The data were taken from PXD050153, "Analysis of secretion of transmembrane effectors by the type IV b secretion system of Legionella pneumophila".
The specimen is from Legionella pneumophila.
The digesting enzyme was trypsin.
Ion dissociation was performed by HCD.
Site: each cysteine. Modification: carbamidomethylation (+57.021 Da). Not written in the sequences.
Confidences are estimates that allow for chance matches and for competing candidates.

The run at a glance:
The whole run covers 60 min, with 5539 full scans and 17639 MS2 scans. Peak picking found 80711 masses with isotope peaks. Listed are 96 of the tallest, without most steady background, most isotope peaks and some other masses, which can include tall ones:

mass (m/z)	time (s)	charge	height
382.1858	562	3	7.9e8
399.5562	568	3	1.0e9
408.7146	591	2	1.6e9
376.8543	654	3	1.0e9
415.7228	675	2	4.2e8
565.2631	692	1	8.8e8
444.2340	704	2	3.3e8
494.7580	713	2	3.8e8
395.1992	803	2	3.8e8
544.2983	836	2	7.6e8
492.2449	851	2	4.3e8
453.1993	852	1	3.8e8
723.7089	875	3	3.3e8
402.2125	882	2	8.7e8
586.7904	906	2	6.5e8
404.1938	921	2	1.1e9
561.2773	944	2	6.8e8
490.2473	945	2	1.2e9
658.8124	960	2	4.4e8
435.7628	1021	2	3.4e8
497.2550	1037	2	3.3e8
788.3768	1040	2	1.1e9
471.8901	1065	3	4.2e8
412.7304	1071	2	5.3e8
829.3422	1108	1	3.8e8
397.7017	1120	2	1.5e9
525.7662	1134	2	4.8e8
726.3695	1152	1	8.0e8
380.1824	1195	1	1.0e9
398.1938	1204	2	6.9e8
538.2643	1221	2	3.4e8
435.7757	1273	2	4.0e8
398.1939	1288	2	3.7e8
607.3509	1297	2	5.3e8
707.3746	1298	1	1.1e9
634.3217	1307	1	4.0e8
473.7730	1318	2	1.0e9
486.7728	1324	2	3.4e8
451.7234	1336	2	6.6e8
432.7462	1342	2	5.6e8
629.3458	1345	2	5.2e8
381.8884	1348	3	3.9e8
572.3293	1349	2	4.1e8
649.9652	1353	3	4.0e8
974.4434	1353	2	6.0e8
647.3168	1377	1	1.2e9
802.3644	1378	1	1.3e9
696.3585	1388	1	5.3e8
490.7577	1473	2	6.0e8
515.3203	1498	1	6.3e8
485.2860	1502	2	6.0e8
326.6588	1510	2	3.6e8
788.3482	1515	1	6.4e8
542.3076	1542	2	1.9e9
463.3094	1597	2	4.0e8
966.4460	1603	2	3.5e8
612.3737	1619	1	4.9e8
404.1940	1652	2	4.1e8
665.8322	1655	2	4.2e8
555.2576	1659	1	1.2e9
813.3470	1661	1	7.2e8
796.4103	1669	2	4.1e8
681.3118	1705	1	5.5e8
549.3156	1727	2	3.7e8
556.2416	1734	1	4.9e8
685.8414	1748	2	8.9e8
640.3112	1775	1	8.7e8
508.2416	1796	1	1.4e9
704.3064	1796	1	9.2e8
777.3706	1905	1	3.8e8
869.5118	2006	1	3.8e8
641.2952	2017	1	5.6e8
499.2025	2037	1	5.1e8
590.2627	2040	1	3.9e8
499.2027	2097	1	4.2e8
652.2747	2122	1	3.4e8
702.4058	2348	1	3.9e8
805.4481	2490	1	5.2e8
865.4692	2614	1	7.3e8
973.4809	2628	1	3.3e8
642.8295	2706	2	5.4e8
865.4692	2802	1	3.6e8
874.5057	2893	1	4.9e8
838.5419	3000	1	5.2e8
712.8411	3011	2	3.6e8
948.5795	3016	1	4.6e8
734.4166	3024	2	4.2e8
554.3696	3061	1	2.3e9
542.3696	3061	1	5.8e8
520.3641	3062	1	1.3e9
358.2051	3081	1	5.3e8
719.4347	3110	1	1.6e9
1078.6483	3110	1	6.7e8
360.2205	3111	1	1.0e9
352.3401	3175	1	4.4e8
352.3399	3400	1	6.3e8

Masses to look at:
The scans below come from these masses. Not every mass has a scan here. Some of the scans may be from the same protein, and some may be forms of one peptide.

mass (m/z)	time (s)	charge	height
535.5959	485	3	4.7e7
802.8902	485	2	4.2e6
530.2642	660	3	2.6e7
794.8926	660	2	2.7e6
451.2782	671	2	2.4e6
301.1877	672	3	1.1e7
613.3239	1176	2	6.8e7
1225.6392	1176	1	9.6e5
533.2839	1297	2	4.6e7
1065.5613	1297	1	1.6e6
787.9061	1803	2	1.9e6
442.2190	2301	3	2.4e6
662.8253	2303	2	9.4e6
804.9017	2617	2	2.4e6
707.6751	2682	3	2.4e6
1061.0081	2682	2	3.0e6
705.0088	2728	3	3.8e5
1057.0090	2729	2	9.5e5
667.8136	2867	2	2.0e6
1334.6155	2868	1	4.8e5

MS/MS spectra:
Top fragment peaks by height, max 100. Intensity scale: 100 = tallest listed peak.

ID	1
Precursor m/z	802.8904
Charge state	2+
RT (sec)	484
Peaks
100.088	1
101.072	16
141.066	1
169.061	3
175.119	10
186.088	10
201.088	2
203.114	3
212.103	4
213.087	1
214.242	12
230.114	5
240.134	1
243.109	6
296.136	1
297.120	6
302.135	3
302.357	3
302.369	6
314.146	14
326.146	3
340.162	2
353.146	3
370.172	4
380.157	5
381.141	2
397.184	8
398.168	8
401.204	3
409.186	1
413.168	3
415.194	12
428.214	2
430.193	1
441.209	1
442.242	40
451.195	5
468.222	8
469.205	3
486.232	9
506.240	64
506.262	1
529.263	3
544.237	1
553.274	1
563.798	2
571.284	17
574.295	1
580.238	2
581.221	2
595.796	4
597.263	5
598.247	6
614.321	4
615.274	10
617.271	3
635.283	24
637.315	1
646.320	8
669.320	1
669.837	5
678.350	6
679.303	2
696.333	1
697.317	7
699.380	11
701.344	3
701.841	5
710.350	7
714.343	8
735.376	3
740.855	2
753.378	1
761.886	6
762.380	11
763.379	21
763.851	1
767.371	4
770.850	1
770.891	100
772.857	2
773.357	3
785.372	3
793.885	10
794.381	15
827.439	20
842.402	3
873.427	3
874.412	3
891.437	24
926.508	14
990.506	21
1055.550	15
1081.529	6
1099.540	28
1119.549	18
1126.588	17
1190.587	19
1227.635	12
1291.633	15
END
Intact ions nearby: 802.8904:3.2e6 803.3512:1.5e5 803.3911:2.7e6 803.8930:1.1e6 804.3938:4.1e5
First choice: ANQTAEVQKEPSM(+15.99)R (99%)
From: Dihydrolipoyllysine-residue succinyltransferase component of 2-oxoglutarate dehydrogenase complex (sucB, Q5ZY40)
Fragment ions: 175.119 y1+; 409.186 y3+; 506.240 y4+; 635.283 y5+; 763.379 y6+; 891.437 y7+; 990.506 y8+; 1119.549 y9+; 1190.587 y10+; 595.796 y10++; 1291.633 y11+; 646.320 y11++; 710.350 y12++; 767.371 y13++; 186.088 b2+; 314.146 b3+; 415.194 b4+; 486.232 b5+; 615.274 b6+; 714.343 b7+; 842.402 b8+; 1099.540 b10+; 442.242 y4-CH4SO+; 571.284 y5-CH4SO+; 617.271 y5-H2O+; 699.380 y6-CH4SO+; 827.439 y7-CH4SO+; 873.427 y7-H2O+; 874.412 y7-NH3+; 926.508 y8-CH4SO+; 1055.550 y9-CH4SO+; 1126.588 y10-CH4SO+; 563.798 y10-CH4SO++; 1227.635 y11-CH4SO+; 614.321 y11-CH4SO++; 637.315 y11-H2O++; 678.350 y12-CH4SO++; 701.344 y12-H2O++; 701.841 y12-NH3++; 735.376 y13-CH4SO++; 169.061 b2-NH3+; 296.136 b3-H2O+; 297.120 b3-NH3+; 397.184 b4-H2O+; 398.168 b4-NH3+; 468.222 b5-H2O+; 469.205 b5-NH3+; 597.263 b6-H2O+; 598.247 b6-NH3+; 696.333 b7-H2O+; 697.317 b7-NH3+; 1081.529 b10-H2O+; 770.891 precursor-CH4SO++; 793.885 precursor-H2O++; 794.381 precursor-NH3++; 201.088 int(AE); 212.103 int(QT-H2O); 230.114 int(QT); 243.109 int(NQ); 302.135 int(TAE); 401.204 int(TAEV); 428.214 int(AEVQ); 430.193 int(QTAE); 101.072 imm(Q)

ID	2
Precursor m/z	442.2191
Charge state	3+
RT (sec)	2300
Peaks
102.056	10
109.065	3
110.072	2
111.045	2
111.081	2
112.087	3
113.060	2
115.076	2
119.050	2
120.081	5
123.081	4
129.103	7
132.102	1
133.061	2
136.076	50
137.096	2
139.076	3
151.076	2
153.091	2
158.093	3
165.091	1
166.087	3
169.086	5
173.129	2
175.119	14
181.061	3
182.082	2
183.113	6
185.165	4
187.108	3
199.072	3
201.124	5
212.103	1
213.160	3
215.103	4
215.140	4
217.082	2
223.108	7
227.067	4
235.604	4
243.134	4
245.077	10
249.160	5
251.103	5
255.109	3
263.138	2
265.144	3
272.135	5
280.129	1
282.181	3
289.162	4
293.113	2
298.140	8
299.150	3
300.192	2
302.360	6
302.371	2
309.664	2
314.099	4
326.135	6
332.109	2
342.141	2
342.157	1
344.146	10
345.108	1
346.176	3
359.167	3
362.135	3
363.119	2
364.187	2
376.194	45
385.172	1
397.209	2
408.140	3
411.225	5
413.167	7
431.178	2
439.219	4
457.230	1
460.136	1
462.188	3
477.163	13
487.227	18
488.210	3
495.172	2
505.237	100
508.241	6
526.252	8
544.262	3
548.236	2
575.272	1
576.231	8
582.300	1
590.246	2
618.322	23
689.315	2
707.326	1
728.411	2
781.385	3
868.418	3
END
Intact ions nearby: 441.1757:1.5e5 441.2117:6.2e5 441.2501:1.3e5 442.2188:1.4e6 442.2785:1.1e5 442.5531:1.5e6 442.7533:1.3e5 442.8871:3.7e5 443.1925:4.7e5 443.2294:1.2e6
First choice: EDVLSYIESNR (99%)
From: Dihydrolipoyllysine-residue succinyltransferase component of 2-oxoglutarate dehydrogenase complex (sucB, Q5ZY40)
Fragment ions: 175.119 y1+; 289.162 y2+; 376.194 y3+; 505.237 y4+; 618.322 y5+; 309.664 y5++; 781.385 y6+; 868.418 y7+; 245.077 b2+; 344.146 b3+; 457.230 b4+; 544.262 b5+; 707.326 b6+; 158.093 y1-NH3+; 272.135 y2-NH3+; 359.167 y3-NH3+; 487.227 y4-H2O+; 488.210 y4-NH3+; 227.067 b2-H2O+; 326.135 b3-H2O+; 439.219 b4-H2O+; 526.252 b5-H2O+; 689.315 b6-H2O+; 102.056 a1+; 217.082 a2+; 173.129 int(LS-CO); 183.113 int(LS-H2O); 185.165 int(VL-CO); 187.108 int(DV-CO); 201.124 int(LS); 213.160 int(VL); 215.103 int(DV); 215.140 int(IE-CO); 223.108 int(SY-CO); 243.134 int(IE); 251.103 int(SY); 282.181 int(VLS-H2O); 300.192 int(VLS); 346.176 int(LSY-H2O); 364.187 int(LSY); 112.087 imm(R-NH3); 136.076 imm(Y)

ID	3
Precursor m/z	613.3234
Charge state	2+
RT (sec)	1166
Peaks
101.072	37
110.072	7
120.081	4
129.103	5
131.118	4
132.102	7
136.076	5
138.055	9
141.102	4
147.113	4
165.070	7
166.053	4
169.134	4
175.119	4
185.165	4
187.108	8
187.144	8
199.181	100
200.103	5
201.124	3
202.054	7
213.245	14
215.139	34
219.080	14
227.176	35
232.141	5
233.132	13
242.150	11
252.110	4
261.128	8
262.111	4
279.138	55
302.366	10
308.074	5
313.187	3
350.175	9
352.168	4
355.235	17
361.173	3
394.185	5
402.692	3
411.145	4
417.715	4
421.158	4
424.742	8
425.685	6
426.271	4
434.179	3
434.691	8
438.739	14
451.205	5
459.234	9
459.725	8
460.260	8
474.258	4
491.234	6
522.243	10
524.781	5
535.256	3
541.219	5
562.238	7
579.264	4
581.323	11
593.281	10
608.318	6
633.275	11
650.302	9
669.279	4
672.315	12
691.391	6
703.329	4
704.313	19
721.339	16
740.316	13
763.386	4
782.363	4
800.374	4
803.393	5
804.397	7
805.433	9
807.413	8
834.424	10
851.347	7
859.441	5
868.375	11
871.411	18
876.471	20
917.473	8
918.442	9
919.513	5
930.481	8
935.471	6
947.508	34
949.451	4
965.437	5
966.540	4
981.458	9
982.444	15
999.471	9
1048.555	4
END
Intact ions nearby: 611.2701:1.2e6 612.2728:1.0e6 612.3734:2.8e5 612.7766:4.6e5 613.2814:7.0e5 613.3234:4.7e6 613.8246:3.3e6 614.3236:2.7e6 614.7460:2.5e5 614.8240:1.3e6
First choice: LLQAQHNAAM(+15.99)L (99%)
From: Dihydrolipoyllysine-residue succinyltransferase component of 2-oxoglutarate dehydrogenase complex (sucB, Q5ZY40)
Fragment ions: 132.102 y1+; 279.138 y2+; 350.175 y3+; 535.256 y5+; 672.315 y6+; 800.374 y7+; 871.411 y8+; 999.471 y9+; 227.176 b2+; 355.235 b3+; 426.271 b4+; 691.391 b6+; 805.433 b7+; 876.471 b8+; 438.739 b8++; 947.508 b9+; 474.258 b9++; 215.139 y2-CH4SO+; 261.128 y2-H2O+; 608.318 y6-CH4SO+; 807.413 y8-CH4SO+; 935.471 y9-CH4SO+; 982.444 y9-NH3+; 1048.555 y10-CH4SO+; 859.441 b8-NH3+; 930.481 b9-NH3+; 199.181 a2+; 919.513 a9+; 581.323 precursor-CH4SO++; 200.103 int(QA); 219.080 int(AM(+15.99)); 242.150 int(LQ); 252.110 int(HN); 313.187 int(LQA); 394.185 int(HNAA); 451.205 int(AQHN); 101.072 imm(Q); 110.072 imm(H)

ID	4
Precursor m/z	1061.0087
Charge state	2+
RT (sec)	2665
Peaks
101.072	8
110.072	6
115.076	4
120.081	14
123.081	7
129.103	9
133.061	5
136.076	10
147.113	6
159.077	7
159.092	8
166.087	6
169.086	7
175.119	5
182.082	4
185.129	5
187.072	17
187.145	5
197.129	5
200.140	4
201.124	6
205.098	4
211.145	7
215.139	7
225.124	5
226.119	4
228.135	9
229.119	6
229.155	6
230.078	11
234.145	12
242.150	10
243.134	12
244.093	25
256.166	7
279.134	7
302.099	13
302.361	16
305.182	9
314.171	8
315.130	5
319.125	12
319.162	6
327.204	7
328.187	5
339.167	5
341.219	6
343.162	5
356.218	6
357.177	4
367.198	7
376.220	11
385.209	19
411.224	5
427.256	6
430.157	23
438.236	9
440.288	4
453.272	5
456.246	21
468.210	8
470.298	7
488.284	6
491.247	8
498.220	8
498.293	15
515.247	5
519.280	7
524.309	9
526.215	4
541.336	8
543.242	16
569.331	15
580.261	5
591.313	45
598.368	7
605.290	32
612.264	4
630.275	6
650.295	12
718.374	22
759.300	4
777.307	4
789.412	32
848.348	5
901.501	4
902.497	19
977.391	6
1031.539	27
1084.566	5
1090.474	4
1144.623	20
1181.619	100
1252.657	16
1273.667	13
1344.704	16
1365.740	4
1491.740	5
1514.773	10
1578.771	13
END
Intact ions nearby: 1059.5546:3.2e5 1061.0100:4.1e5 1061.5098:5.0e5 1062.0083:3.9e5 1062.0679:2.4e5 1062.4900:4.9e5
First choice: DADQLSM(+15.99)AEIELAINDAASK (99%)
From: Dihydrolipoyllysine-residue succinyltransferase component of 2-oxoglutarate dehydrogenase complex (sucB, Q5ZY40)
Fragment ions: 147.113 y1+; 234.145 y2+; 305.182 y3+; 376.220 y4+; 491.247 y5+; 605.290 y6+; 718.374 y7+; 789.412 y8+; 902.497 y9+; 1031.539 y10+; 1144.623 y11+; 1273.667 y12+; 1344.704 y13+; 1491.740 y14+; 1578.771 y15+; 187.072 b2+; 302.099 b3+; 430.157 b4+; 543.242 b5+; 630.275 b6+; 777.307 b7+; 848.348 b8+; 977.391 b9+; 1090.474 b10+; 129.103 y1-H2O+; 1514.773 y15-CH4SO+; 526.215 b5-NH3+; 612.264 b6-H2O+; 759.300 b7-H2O+; 159.077 a2+; 515.247 a5+; 314.171 int(AEI); 315.130 int(ADQ); 343.162 int(IND); 356.218 int(IEL); 357.177 int(DQL); 427.256 int(IELA); 101.072 imm(Q)

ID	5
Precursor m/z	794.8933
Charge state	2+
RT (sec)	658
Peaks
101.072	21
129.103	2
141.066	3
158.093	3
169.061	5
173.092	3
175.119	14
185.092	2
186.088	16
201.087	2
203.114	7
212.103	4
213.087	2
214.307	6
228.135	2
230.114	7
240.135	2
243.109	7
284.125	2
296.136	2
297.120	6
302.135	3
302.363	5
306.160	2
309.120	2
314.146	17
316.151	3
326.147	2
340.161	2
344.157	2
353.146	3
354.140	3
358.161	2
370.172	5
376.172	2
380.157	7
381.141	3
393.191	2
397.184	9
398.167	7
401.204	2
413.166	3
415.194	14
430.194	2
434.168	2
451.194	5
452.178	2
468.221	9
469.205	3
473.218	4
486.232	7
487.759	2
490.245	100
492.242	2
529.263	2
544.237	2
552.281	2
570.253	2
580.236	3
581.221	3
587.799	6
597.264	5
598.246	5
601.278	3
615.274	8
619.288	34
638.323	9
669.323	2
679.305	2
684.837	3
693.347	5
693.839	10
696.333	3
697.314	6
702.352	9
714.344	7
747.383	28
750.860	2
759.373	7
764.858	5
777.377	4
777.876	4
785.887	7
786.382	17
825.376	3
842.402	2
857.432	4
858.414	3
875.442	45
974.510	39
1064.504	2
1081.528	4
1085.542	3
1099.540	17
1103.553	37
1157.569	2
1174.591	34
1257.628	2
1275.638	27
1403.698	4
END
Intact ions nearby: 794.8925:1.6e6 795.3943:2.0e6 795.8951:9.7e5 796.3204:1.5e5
Against scan 1, the neutral mass is about 15.99 Da lighter. Recurring here: that scan's b3+, b4+, b5+, b6+, b7+, b8+, b10+ and y1+. Moved by the same mass: that scan's y3+ to 393.191, y4+ to 490.245, y5+ to 619.288, y6+ to 747.383, y7+ to 875.442.
First choice: ANQTAEVQKEPSMR (99%)
From: Dihydrolipoyllysine-residue succinyltransferase component of 2-oxoglutarate dehydrogenase complex (sucB, Q5ZY40)
Fragment ions: 175.119 y1+; 306.160 y2+; 393.191 y3+; 490.245 y4+; 619.288 y5+; 747.383 y6+; 875.442 y7+; 974.510 y8+; 487.759 y8++; 1103.553 y9+; 552.281 y9++; 1174.591 y10+; 587.799 y10++; 1275.638 y11+; 638.323 y11++; 1403.698 y12+; 702.352 y12++; 759.373 y13++; 186.088 b2+; 314.146 b3+; 415.194 b4+; 486.232 b5+; 615.274 b6+; 714.344 b7+; 842.402 b8+; 1099.540 b10+; 473.218 y4-NH3+; 601.278 y5-H2O+; 857.432 y7-H2O+; 858.414 y7-NH3+; 1085.542 y9-H2O+; 1157.569 y10-NH3+; 1257.628 y11-H2O+; 693.347 y12-H2O++; 693.839 y12-NH3++; 750.860 y13-NH3++; 169.061 b2-NH3+; 296.136 b3-H2O+; 297.120 b3-NH3+; 397.184 b4-H2O+; 398.167 b4-NH3+; 468.221 b5-H2O+; 469.205 b5-NH3+; 597.264 b6-H2O+; 598.246 b6-NH3+; 696.333 b7-H2O+; 697.314 b7-NH3+; 825.376 b8-NH3+; 1081.528 b10-H2O+; 158.093 a2+; 785.887 precursor-H2O++; 786.382 precursor-NH3++; 173.092 int(TA); 185.092 int(PS); 201.087 int(AE); 212.103 int(QT-H2O); 228.135 int(VQ); 230.114 int(QT); 243.109 int(NQ); 284.125 int(TAE-H2O); 302.135 int(TAE); 326.147 int(NQT-H2O); 344.157 int(NQT); 401.204 int(TAEV); 430.194 int(QTAE); 101.072 imm(Q)

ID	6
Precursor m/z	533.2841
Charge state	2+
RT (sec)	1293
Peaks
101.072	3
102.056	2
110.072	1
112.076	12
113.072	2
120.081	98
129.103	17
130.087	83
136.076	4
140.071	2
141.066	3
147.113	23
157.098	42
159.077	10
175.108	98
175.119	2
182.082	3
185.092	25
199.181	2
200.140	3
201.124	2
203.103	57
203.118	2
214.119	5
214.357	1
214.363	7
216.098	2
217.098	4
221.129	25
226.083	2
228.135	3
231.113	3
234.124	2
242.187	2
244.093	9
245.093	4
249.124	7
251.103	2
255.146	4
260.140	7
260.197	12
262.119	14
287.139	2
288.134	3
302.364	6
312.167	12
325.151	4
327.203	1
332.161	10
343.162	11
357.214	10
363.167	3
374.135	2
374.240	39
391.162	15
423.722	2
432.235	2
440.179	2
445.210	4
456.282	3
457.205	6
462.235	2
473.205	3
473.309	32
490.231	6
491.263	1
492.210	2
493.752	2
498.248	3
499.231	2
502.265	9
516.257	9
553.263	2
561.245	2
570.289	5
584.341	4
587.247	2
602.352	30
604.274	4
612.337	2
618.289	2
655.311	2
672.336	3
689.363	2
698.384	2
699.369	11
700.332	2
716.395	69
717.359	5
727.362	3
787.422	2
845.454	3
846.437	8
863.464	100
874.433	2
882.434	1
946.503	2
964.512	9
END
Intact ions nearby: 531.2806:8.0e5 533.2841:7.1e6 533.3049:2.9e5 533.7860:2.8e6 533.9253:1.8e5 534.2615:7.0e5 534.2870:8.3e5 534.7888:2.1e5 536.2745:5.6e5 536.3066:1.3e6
First choice: TTFNEVNLK (99%)
From: Dihydrolipoyllysine-residue succinyltransferase component of 2-oxoglutarate dehydrogenase complex (sucB, Q5ZY40)
Fragment ions: 147.113 y1+; 260.197 y2+; 374.240 y3+; 473.309 y4+; 602.352 y5+; 716.395 y6+; 863.464 y7+; 432.235 y7++; 964.512 y8+; 203.103 b2+; 129.103 y1-H2O+; 130.087 y1-NH3+; 242.187 y2-H2O+; 357.214 y3-NH3+; 456.282 y4-NH3+; 584.341 y5-H2O+; 698.384 y6-H2O+; 699.369 y6-NH3+; 845.454 y7-H2O+; 846.437 y7-NH3+; 423.722 y7-NH3++; 946.503 y8-H2O+; 185.092 b2-H2O+; 332.161 b3-H2O+; 175.108 a2+; 200.140 int(NL-CO); 214.119 int(VN); 216.098 int(NE-CO); 221.129 int(TF-CO); 226.083 int(NE-H2O); 228.135 int(NL); 231.113 int(TF-H2O); 234.124 int(FN-CO); 244.093 int(NE); 249.124 int(TF); 262.119 int(FN); 325.151 int(NEV-H2O); 327.203 int(VNL); 343.162 int(NEV); 363.167 int(TFN); 391.162 int(FNE); 457.205 int(NEVN); 490.231 int(FNEV); 492.210 int(TFNE); 102.056 imm(E); 120.081 imm(F)

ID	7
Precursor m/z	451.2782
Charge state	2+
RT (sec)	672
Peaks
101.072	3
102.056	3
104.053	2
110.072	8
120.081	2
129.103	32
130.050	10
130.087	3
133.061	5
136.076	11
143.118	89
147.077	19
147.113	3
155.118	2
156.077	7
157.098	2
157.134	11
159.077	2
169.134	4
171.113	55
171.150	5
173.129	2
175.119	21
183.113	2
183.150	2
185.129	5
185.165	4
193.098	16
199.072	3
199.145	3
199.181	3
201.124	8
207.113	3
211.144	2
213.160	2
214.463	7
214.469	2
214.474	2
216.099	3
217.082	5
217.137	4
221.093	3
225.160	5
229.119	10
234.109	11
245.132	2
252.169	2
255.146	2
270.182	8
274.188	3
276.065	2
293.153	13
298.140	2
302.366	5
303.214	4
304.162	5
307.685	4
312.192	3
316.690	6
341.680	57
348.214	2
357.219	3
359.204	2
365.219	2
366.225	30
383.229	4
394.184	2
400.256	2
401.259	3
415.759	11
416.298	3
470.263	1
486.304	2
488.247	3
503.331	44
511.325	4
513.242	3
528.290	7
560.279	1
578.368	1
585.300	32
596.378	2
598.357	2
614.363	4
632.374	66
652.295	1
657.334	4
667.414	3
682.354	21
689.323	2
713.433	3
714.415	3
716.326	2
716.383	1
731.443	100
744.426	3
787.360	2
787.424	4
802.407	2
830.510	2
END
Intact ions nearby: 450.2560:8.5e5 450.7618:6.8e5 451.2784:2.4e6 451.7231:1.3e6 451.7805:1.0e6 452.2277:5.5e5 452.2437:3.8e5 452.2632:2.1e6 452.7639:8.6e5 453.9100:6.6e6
First choice: AVVESLKR (99%)
From: Dihydrolipoyllysine-residue succinyltransferase component of 2-oxoglutarate dehydrogenase complex (sucB, Q5ZY40)
Fragment ions: 175.119 y1+; 303.214 y2+; 416.298 y3+; 503.331 y4+; 252.169 y4++; 632.374 y5+; 316.690 y5++; 731.443 y6+; 366.225 y6++; 830.510 y7+; 415.759 y7++; 171.113 b2+; 270.182 b3+; 486.304 y4-NH3+; 614.363 y5-H2O+; 307.685 y5-H2O++; 713.433 y6-H2O+; 714.415 y6-NH3+; 357.219 y6-H2O++; 143.118 a2+; 171.150 int(VV-CO); 173.129 int(SL-CO); 183.113 int(SL-H2O); 199.072 int(ES-H2O); 199.145 int(VV); 201.124 int(SL); 217.082 int(ES); 229.119 int(VE); 102.056 imm(E)

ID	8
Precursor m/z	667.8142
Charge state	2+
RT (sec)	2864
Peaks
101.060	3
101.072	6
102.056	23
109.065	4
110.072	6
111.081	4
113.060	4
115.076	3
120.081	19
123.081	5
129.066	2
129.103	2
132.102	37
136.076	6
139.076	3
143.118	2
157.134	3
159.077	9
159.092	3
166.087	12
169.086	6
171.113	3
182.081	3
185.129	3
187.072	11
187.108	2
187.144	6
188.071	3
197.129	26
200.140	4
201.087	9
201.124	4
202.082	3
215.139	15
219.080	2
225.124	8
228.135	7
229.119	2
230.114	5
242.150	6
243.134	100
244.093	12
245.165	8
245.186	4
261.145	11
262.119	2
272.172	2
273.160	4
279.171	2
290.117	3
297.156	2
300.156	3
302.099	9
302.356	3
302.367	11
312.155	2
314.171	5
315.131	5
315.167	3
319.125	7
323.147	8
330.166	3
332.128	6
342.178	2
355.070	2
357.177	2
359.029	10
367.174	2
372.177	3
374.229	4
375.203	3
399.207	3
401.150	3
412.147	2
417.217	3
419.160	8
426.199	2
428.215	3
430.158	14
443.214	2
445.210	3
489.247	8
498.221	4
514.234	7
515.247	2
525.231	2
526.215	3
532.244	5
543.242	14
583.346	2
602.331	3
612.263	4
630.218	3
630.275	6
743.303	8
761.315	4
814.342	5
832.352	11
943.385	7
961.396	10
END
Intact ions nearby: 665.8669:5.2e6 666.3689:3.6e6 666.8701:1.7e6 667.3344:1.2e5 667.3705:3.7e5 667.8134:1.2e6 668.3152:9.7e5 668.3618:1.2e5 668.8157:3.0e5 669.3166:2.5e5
Compared with scan 4, the neutral mass is about 786.39 Da lighter. The peaks in common include scan 4's b2+, b3+, b4+, b5+ and b6+.
First choice: DADQLSMAEIEL (99%)
From: Dihydrolipoyllysine-residue succinyltransferase component of 2-oxoglutarate dehydrogenase complex (sucB, Q5ZY40)
Fragment ions: 132.102 y1+; 261.145 y2+; 374.229 y3+; 187.072 b2+; 302.099 b3+; 430.158 b4+; 543.242 b5+; 630.275 b6+; 761.315 b7+; 832.352 b8+; 961.396 b9+; 243.134 y2-H2O+; 412.147 b4-H2O+; 525.231 b5-H2O+; 526.215 b5-NH3+; 612.263 b6-H2O+; 743.303 b7-H2O+; 814.342 b8-H2O+; 943.385 b9-H2O+; 159.077 a2+; 515.247 a5+; 201.087 int(AE); 201.124 int(LS); 219.080 int(SM); 242.150 int(QL); 244.093 int(DQ); 290.117 int(SMA); 314.171 int(AEI); 315.131 int(ADQ); 332.128 int(MAE); 357.177 int(DQL); 372.177 int(EIE); 419.160 int(SMAE); 428.215 int(ADQL); 443.214 int(AEIE); 445.210 int(MAEI); 101.072 imm(Q); 102.056 imm(E)

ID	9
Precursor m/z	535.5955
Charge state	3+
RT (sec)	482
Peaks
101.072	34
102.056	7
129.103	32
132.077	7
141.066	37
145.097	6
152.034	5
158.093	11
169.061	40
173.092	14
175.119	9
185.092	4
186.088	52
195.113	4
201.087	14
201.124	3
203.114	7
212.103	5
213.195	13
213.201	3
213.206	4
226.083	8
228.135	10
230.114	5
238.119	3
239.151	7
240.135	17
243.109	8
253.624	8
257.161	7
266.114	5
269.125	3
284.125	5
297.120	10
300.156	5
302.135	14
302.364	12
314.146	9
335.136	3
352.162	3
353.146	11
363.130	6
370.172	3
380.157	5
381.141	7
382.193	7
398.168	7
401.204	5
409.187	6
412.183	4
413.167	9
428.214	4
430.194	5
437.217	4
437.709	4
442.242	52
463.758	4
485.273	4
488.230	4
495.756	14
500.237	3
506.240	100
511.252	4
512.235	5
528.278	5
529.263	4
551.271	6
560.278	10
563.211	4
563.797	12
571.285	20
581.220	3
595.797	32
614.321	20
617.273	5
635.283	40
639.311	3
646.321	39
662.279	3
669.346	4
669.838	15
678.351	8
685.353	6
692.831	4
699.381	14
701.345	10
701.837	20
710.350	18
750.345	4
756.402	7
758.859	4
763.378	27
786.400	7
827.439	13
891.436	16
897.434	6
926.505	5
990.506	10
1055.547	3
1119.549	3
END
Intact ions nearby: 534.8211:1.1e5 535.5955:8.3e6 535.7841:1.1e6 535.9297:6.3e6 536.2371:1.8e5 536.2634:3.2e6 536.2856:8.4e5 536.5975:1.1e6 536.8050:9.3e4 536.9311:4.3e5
Same neutral mass as scan 1, in a different charge state and at about the same time. The peaks in common include scan 1's y5+, y6+, y7+, y8+, y9+, y10++, y11++ and y12++.
First choice: ANQTAEVQKEPSM(+15.99)R (99%)
From: Dihydrolipoyllysine-residue succinyltransferase component of 2-oxoglutarate dehydrogenase complex (sucB, Q5ZY40)
Fragment ions: 175.119 y1+; 409.187 y3+; 506.240 y4+; 253.624 y4++; 635.283 y5+; 763.378 y6+; 382.193 y6++; 891.436 y7+; 990.506 y8+; 495.756 y8++; 1119.549 y9+; 560.278 y9++; 595.797 y10++; 646.321 y11++; 710.350 y12++; 186.088 b2+; 314.146 b3+; 442.242 y4-CH4SO+; 488.230 y4-H2O+; 571.285 y5-CH4SO+; 617.273 y5-H2O+; 699.381 y6-CH4SO+; 827.439 y7-CH4SO+; 437.217 y7-H2O++; 437.709 y7-NH3++; 926.505 y8-CH4SO+; 463.758 y8-CH4SO++; 1055.547 y9-CH4SO+; 528.278 y9-CH4SO++; 551.271 y9-H2O++; 563.797 y10-CH4SO++; 614.321 y11-CH4SO++; 678.351 y12-CH4SO++; 701.345 y12-H2O++; 701.837 y12-NH3++; 758.859 y13-NH3++; 169.061 b2-NH3+; 297.120 b3-NH3+; 398.168 b4-NH3+; 158.093 a2+; 145.097 int(TA-CO); 173.092 int(TA); 185.092 int(PS); 201.087 int(AE); 212.103 int(QT-H2O); 228.135 int(VQ); 230.114 int(QT); 243.109 int(NQ); 257.161 int(QK); 284.125 int(TAE-H2O); 300.156 int(AEV); 302.135 int(TAE); 401.204 int(TAEV); 428.214 int(AEVQ); 430.194 int(QTAE); 485.273 int(EVQK); 101.072 imm(Q); 102.056 imm(E)

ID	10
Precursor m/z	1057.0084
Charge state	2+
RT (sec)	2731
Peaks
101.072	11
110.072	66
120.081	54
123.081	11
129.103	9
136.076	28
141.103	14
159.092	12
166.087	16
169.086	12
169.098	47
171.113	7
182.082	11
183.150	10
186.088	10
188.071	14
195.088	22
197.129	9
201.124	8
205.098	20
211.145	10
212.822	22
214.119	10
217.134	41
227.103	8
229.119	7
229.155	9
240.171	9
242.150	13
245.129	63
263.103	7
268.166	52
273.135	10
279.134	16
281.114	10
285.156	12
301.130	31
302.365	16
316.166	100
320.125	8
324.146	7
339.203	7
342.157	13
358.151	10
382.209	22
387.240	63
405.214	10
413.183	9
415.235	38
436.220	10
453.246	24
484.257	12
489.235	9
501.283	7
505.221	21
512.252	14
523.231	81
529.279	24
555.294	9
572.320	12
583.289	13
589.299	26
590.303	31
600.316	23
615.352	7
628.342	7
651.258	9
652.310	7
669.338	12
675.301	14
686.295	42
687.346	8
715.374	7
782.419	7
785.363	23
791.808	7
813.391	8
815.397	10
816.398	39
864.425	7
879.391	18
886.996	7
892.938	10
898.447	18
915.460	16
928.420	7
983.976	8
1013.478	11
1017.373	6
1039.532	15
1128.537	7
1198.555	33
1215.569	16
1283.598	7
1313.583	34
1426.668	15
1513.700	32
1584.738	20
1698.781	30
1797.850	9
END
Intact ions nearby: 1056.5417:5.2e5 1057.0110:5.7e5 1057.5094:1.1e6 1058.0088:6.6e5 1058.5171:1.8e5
First choice: FPAVNASIDGQDIVYHGFY (99%)
From: Dihydrolipoyllysine-residue succinyltransferase component of 2-oxoglutarate dehydrogenase complex (sucB, Q5ZY40)
Fragment ions: 182.082 y1+; 523.231 y4+; 686.295 y5+; 785.363 y6+; 898.447 y7+; 1013.478 y8+; 1198.555 y10+; 1313.583 y11+; 1426.668 y12+; 1513.700 y13+; 1584.738 y14+; 1698.781 y15+; 1797.850 y16+; 245.129 b2+; 316.166 b3+; 415.235 b4+; 529.279 b5+; 600.316 b6+; 687.346 b7+; 915.460 b9+; 1215.569 b12+; 864.425 b16++; 892.938 b17++; 505.221 y4-H2O+; 512.252 b5-NH3+; 583.289 b6-NH3+; 669.338 b7-H2O+; 782.419 b8-H2O+; 217.134 a2+; 387.240 a4+; 501.283 a5+; 572.320 a6+; 141.103 int(PA-CO); 169.098 int(PA); 171.113 int(AV); 186.088 int(NA); 195.088 int(HG); 201.124 int(SI); 205.098 int(GF); 214.119 int(VN); 229.119 int(ID); 268.166 int(PAV); 273.135 int(YH-CO); 285.156 int(AVN); 301.130 int(YH); 342.157 int(HGF); 358.151 int(YHG); 382.209 int(PAVN); 453.246 int(PAVNA); 101.072 imm(Q); 110.072 imm(H); 120.081 imm(F); 136.076 imm(Y)

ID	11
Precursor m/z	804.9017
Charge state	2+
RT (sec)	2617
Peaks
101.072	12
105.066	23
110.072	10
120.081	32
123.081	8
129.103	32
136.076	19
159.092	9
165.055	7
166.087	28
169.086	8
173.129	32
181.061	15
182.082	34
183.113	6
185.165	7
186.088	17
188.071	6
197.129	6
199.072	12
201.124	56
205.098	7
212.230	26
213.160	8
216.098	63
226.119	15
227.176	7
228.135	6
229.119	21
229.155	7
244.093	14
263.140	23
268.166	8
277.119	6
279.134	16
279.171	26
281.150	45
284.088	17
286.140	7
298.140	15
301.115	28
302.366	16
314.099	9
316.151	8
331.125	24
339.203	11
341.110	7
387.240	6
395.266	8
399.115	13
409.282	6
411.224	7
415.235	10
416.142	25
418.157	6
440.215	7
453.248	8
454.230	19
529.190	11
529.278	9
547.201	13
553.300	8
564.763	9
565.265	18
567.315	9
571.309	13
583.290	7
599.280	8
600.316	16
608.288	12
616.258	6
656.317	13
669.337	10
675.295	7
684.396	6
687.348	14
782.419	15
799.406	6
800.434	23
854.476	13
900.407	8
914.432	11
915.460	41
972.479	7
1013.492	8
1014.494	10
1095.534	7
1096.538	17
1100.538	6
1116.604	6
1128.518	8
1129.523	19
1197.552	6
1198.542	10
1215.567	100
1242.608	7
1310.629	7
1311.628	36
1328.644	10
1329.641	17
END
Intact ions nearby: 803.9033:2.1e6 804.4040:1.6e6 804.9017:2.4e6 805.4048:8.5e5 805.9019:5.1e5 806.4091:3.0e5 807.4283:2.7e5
Relative to scan 10, the neutral mass is about 504.21 Da lighter. Recurring here: scan 10's b4+, b5+, b6+, b7+, b9+, b12+ and y1+. Moved by the same mass: scan 10's y6+ to 281.150 (y2+ here).
First choice: FPAVNASIDGQDIVY (98%)
From: Dihydrolipoyllysine-residue succinyltransferase component of 2-oxoglutarate dehydrogenase complex (sucB, Q5ZY40)
Fragment ions: 182.082 y1+; 281.150 y2+; 415.235 b4+; 529.278 b5+; 600.316 b6+; 687.348 b7+; 800.434 b8+; 915.460 b9+; 972.479 b10+; 1100.538 b11+; 1215.567 b12+; 1328.644 b13+; 263.140 y2-H2O+; 583.290 b6-NH3+; 669.337 b7-H2O+; 782.419 b8-H2O+; 1197.552 b12-H2O+; 1198.542 b12-NH3+; 1310.629 b13-H2O+; 1311.628 b13-NH3+; 387.240 a4+; 268.166 int(PAV); 286.140 int(IDG); 298.140 int(SID-H2O); 301.115 int(DGQ); 316.151 int(SID); 416.142 int(DGQD); 453.248 int(PAVNA); 101.072 imm(Q); 120.081 imm(F); 136.076 imm(Y)

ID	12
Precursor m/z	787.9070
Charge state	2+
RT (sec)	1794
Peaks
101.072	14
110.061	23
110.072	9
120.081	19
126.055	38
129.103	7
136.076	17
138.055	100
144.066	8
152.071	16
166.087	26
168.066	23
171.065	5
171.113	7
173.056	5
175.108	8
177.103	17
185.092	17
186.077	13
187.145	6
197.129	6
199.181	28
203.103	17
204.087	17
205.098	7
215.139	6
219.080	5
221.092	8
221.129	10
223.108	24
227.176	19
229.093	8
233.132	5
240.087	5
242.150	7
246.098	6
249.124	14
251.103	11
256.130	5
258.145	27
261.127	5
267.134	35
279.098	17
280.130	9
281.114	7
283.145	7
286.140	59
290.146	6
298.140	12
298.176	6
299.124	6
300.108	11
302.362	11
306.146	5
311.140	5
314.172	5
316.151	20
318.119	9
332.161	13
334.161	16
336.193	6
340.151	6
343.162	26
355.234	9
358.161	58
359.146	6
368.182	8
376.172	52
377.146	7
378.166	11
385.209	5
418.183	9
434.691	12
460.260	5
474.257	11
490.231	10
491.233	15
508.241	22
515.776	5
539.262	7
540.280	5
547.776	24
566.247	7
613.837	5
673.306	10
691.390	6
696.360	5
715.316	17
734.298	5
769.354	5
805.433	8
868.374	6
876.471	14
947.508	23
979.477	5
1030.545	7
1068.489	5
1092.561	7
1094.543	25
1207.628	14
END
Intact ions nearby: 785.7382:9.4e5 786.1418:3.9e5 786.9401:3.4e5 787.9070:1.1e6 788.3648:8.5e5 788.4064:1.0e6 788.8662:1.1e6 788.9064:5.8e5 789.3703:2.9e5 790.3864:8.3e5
Relative to scan 3, the neutral mass is about 349.17 Da heavier. The peaks in common include that scan's b2+, b3+, b6+, b7+, b8+, b9+ and b9++.
First choice: LLQAQHNAAM(+15.99)LTTF (99%)
From: Dihydrolipoyllysine-residue succinyltransferase component of 2-oxoglutarate dehydrogenase complex (sucB, Q5ZY40)
Fragment ions: 166.087 y1+; 267.134 y2+; 368.182 y3+; 227.176 b2+; 355.234 b3+; 691.390 b6+; 805.433 b7+; 876.471 b8+; 947.508 b9+; 474.257 b9++; 1094.543 b10+; 547.776 b10++; 1207.628 b11+; 249.124 y2-H2O+; 1030.545 b10-CH4SO+; 539.262 b10-NH3++; 696.360 b13-H2O++; 199.181 a2+; 101.072 imm(Q); 110.072 imm(H); 120.081 imm(F)

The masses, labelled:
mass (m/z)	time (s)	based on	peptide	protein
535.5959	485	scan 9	ANQTAEVQKEPSM(+15.99)R	sucB
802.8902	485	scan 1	ANQTAEVQKEPSM(+15.99)R	sucB
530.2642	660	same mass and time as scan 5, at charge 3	ANQTAEVQKEPSMR	sucB
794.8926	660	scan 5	ANQTAEVQKEPSMR	sucB
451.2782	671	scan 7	AVVESLKR	sucB
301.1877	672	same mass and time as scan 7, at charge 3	AVVESLKR	sucB
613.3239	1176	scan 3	LLQAQHNAAM(+15.99)L	sucB
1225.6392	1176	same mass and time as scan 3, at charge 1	LLQAQHNAAM(+15.99)L	sucB
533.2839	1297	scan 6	TTFNEVNLK	sucB
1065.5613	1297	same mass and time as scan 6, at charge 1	TTFNEVNLK	sucB
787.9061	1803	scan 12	LLQAQHNAAM(+15.99)LTTF	sucB
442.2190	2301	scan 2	EDVLSYIESNR	sucB
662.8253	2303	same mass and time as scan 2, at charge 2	EDVLSYIESNR	sucB
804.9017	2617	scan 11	FPAVNASIDGQDIVY	sucB
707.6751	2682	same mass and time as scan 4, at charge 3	DADQLSM(+15.99)AEIELAINDAASK	sucB
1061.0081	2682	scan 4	DADQLSM(+15.99)AEIELAINDAASK	sucB
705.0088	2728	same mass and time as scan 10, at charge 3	FPAVNASIDGQDIVYHGFY	sucB
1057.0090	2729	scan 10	FPAVNASIDGQDIVYHGFY	sucB
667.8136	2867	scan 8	DADQLSMAEIEL	sucB
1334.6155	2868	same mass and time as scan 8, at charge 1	DADQLSMAEIEL	sucB

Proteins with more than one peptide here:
- Scans 1, 2, 3, 4, 5, 6, 7, 8, 9, 10, 11 and 12: 10 peptides of Dihydrolipoyllysine-residue succinyltransferase component of 2-oxoglutarate dehydrogenase complex (sucB, Q5ZY40). These scans cover residues 145-155, 158-171, 196-215, 245-271 and 290-309 of its 409 residues.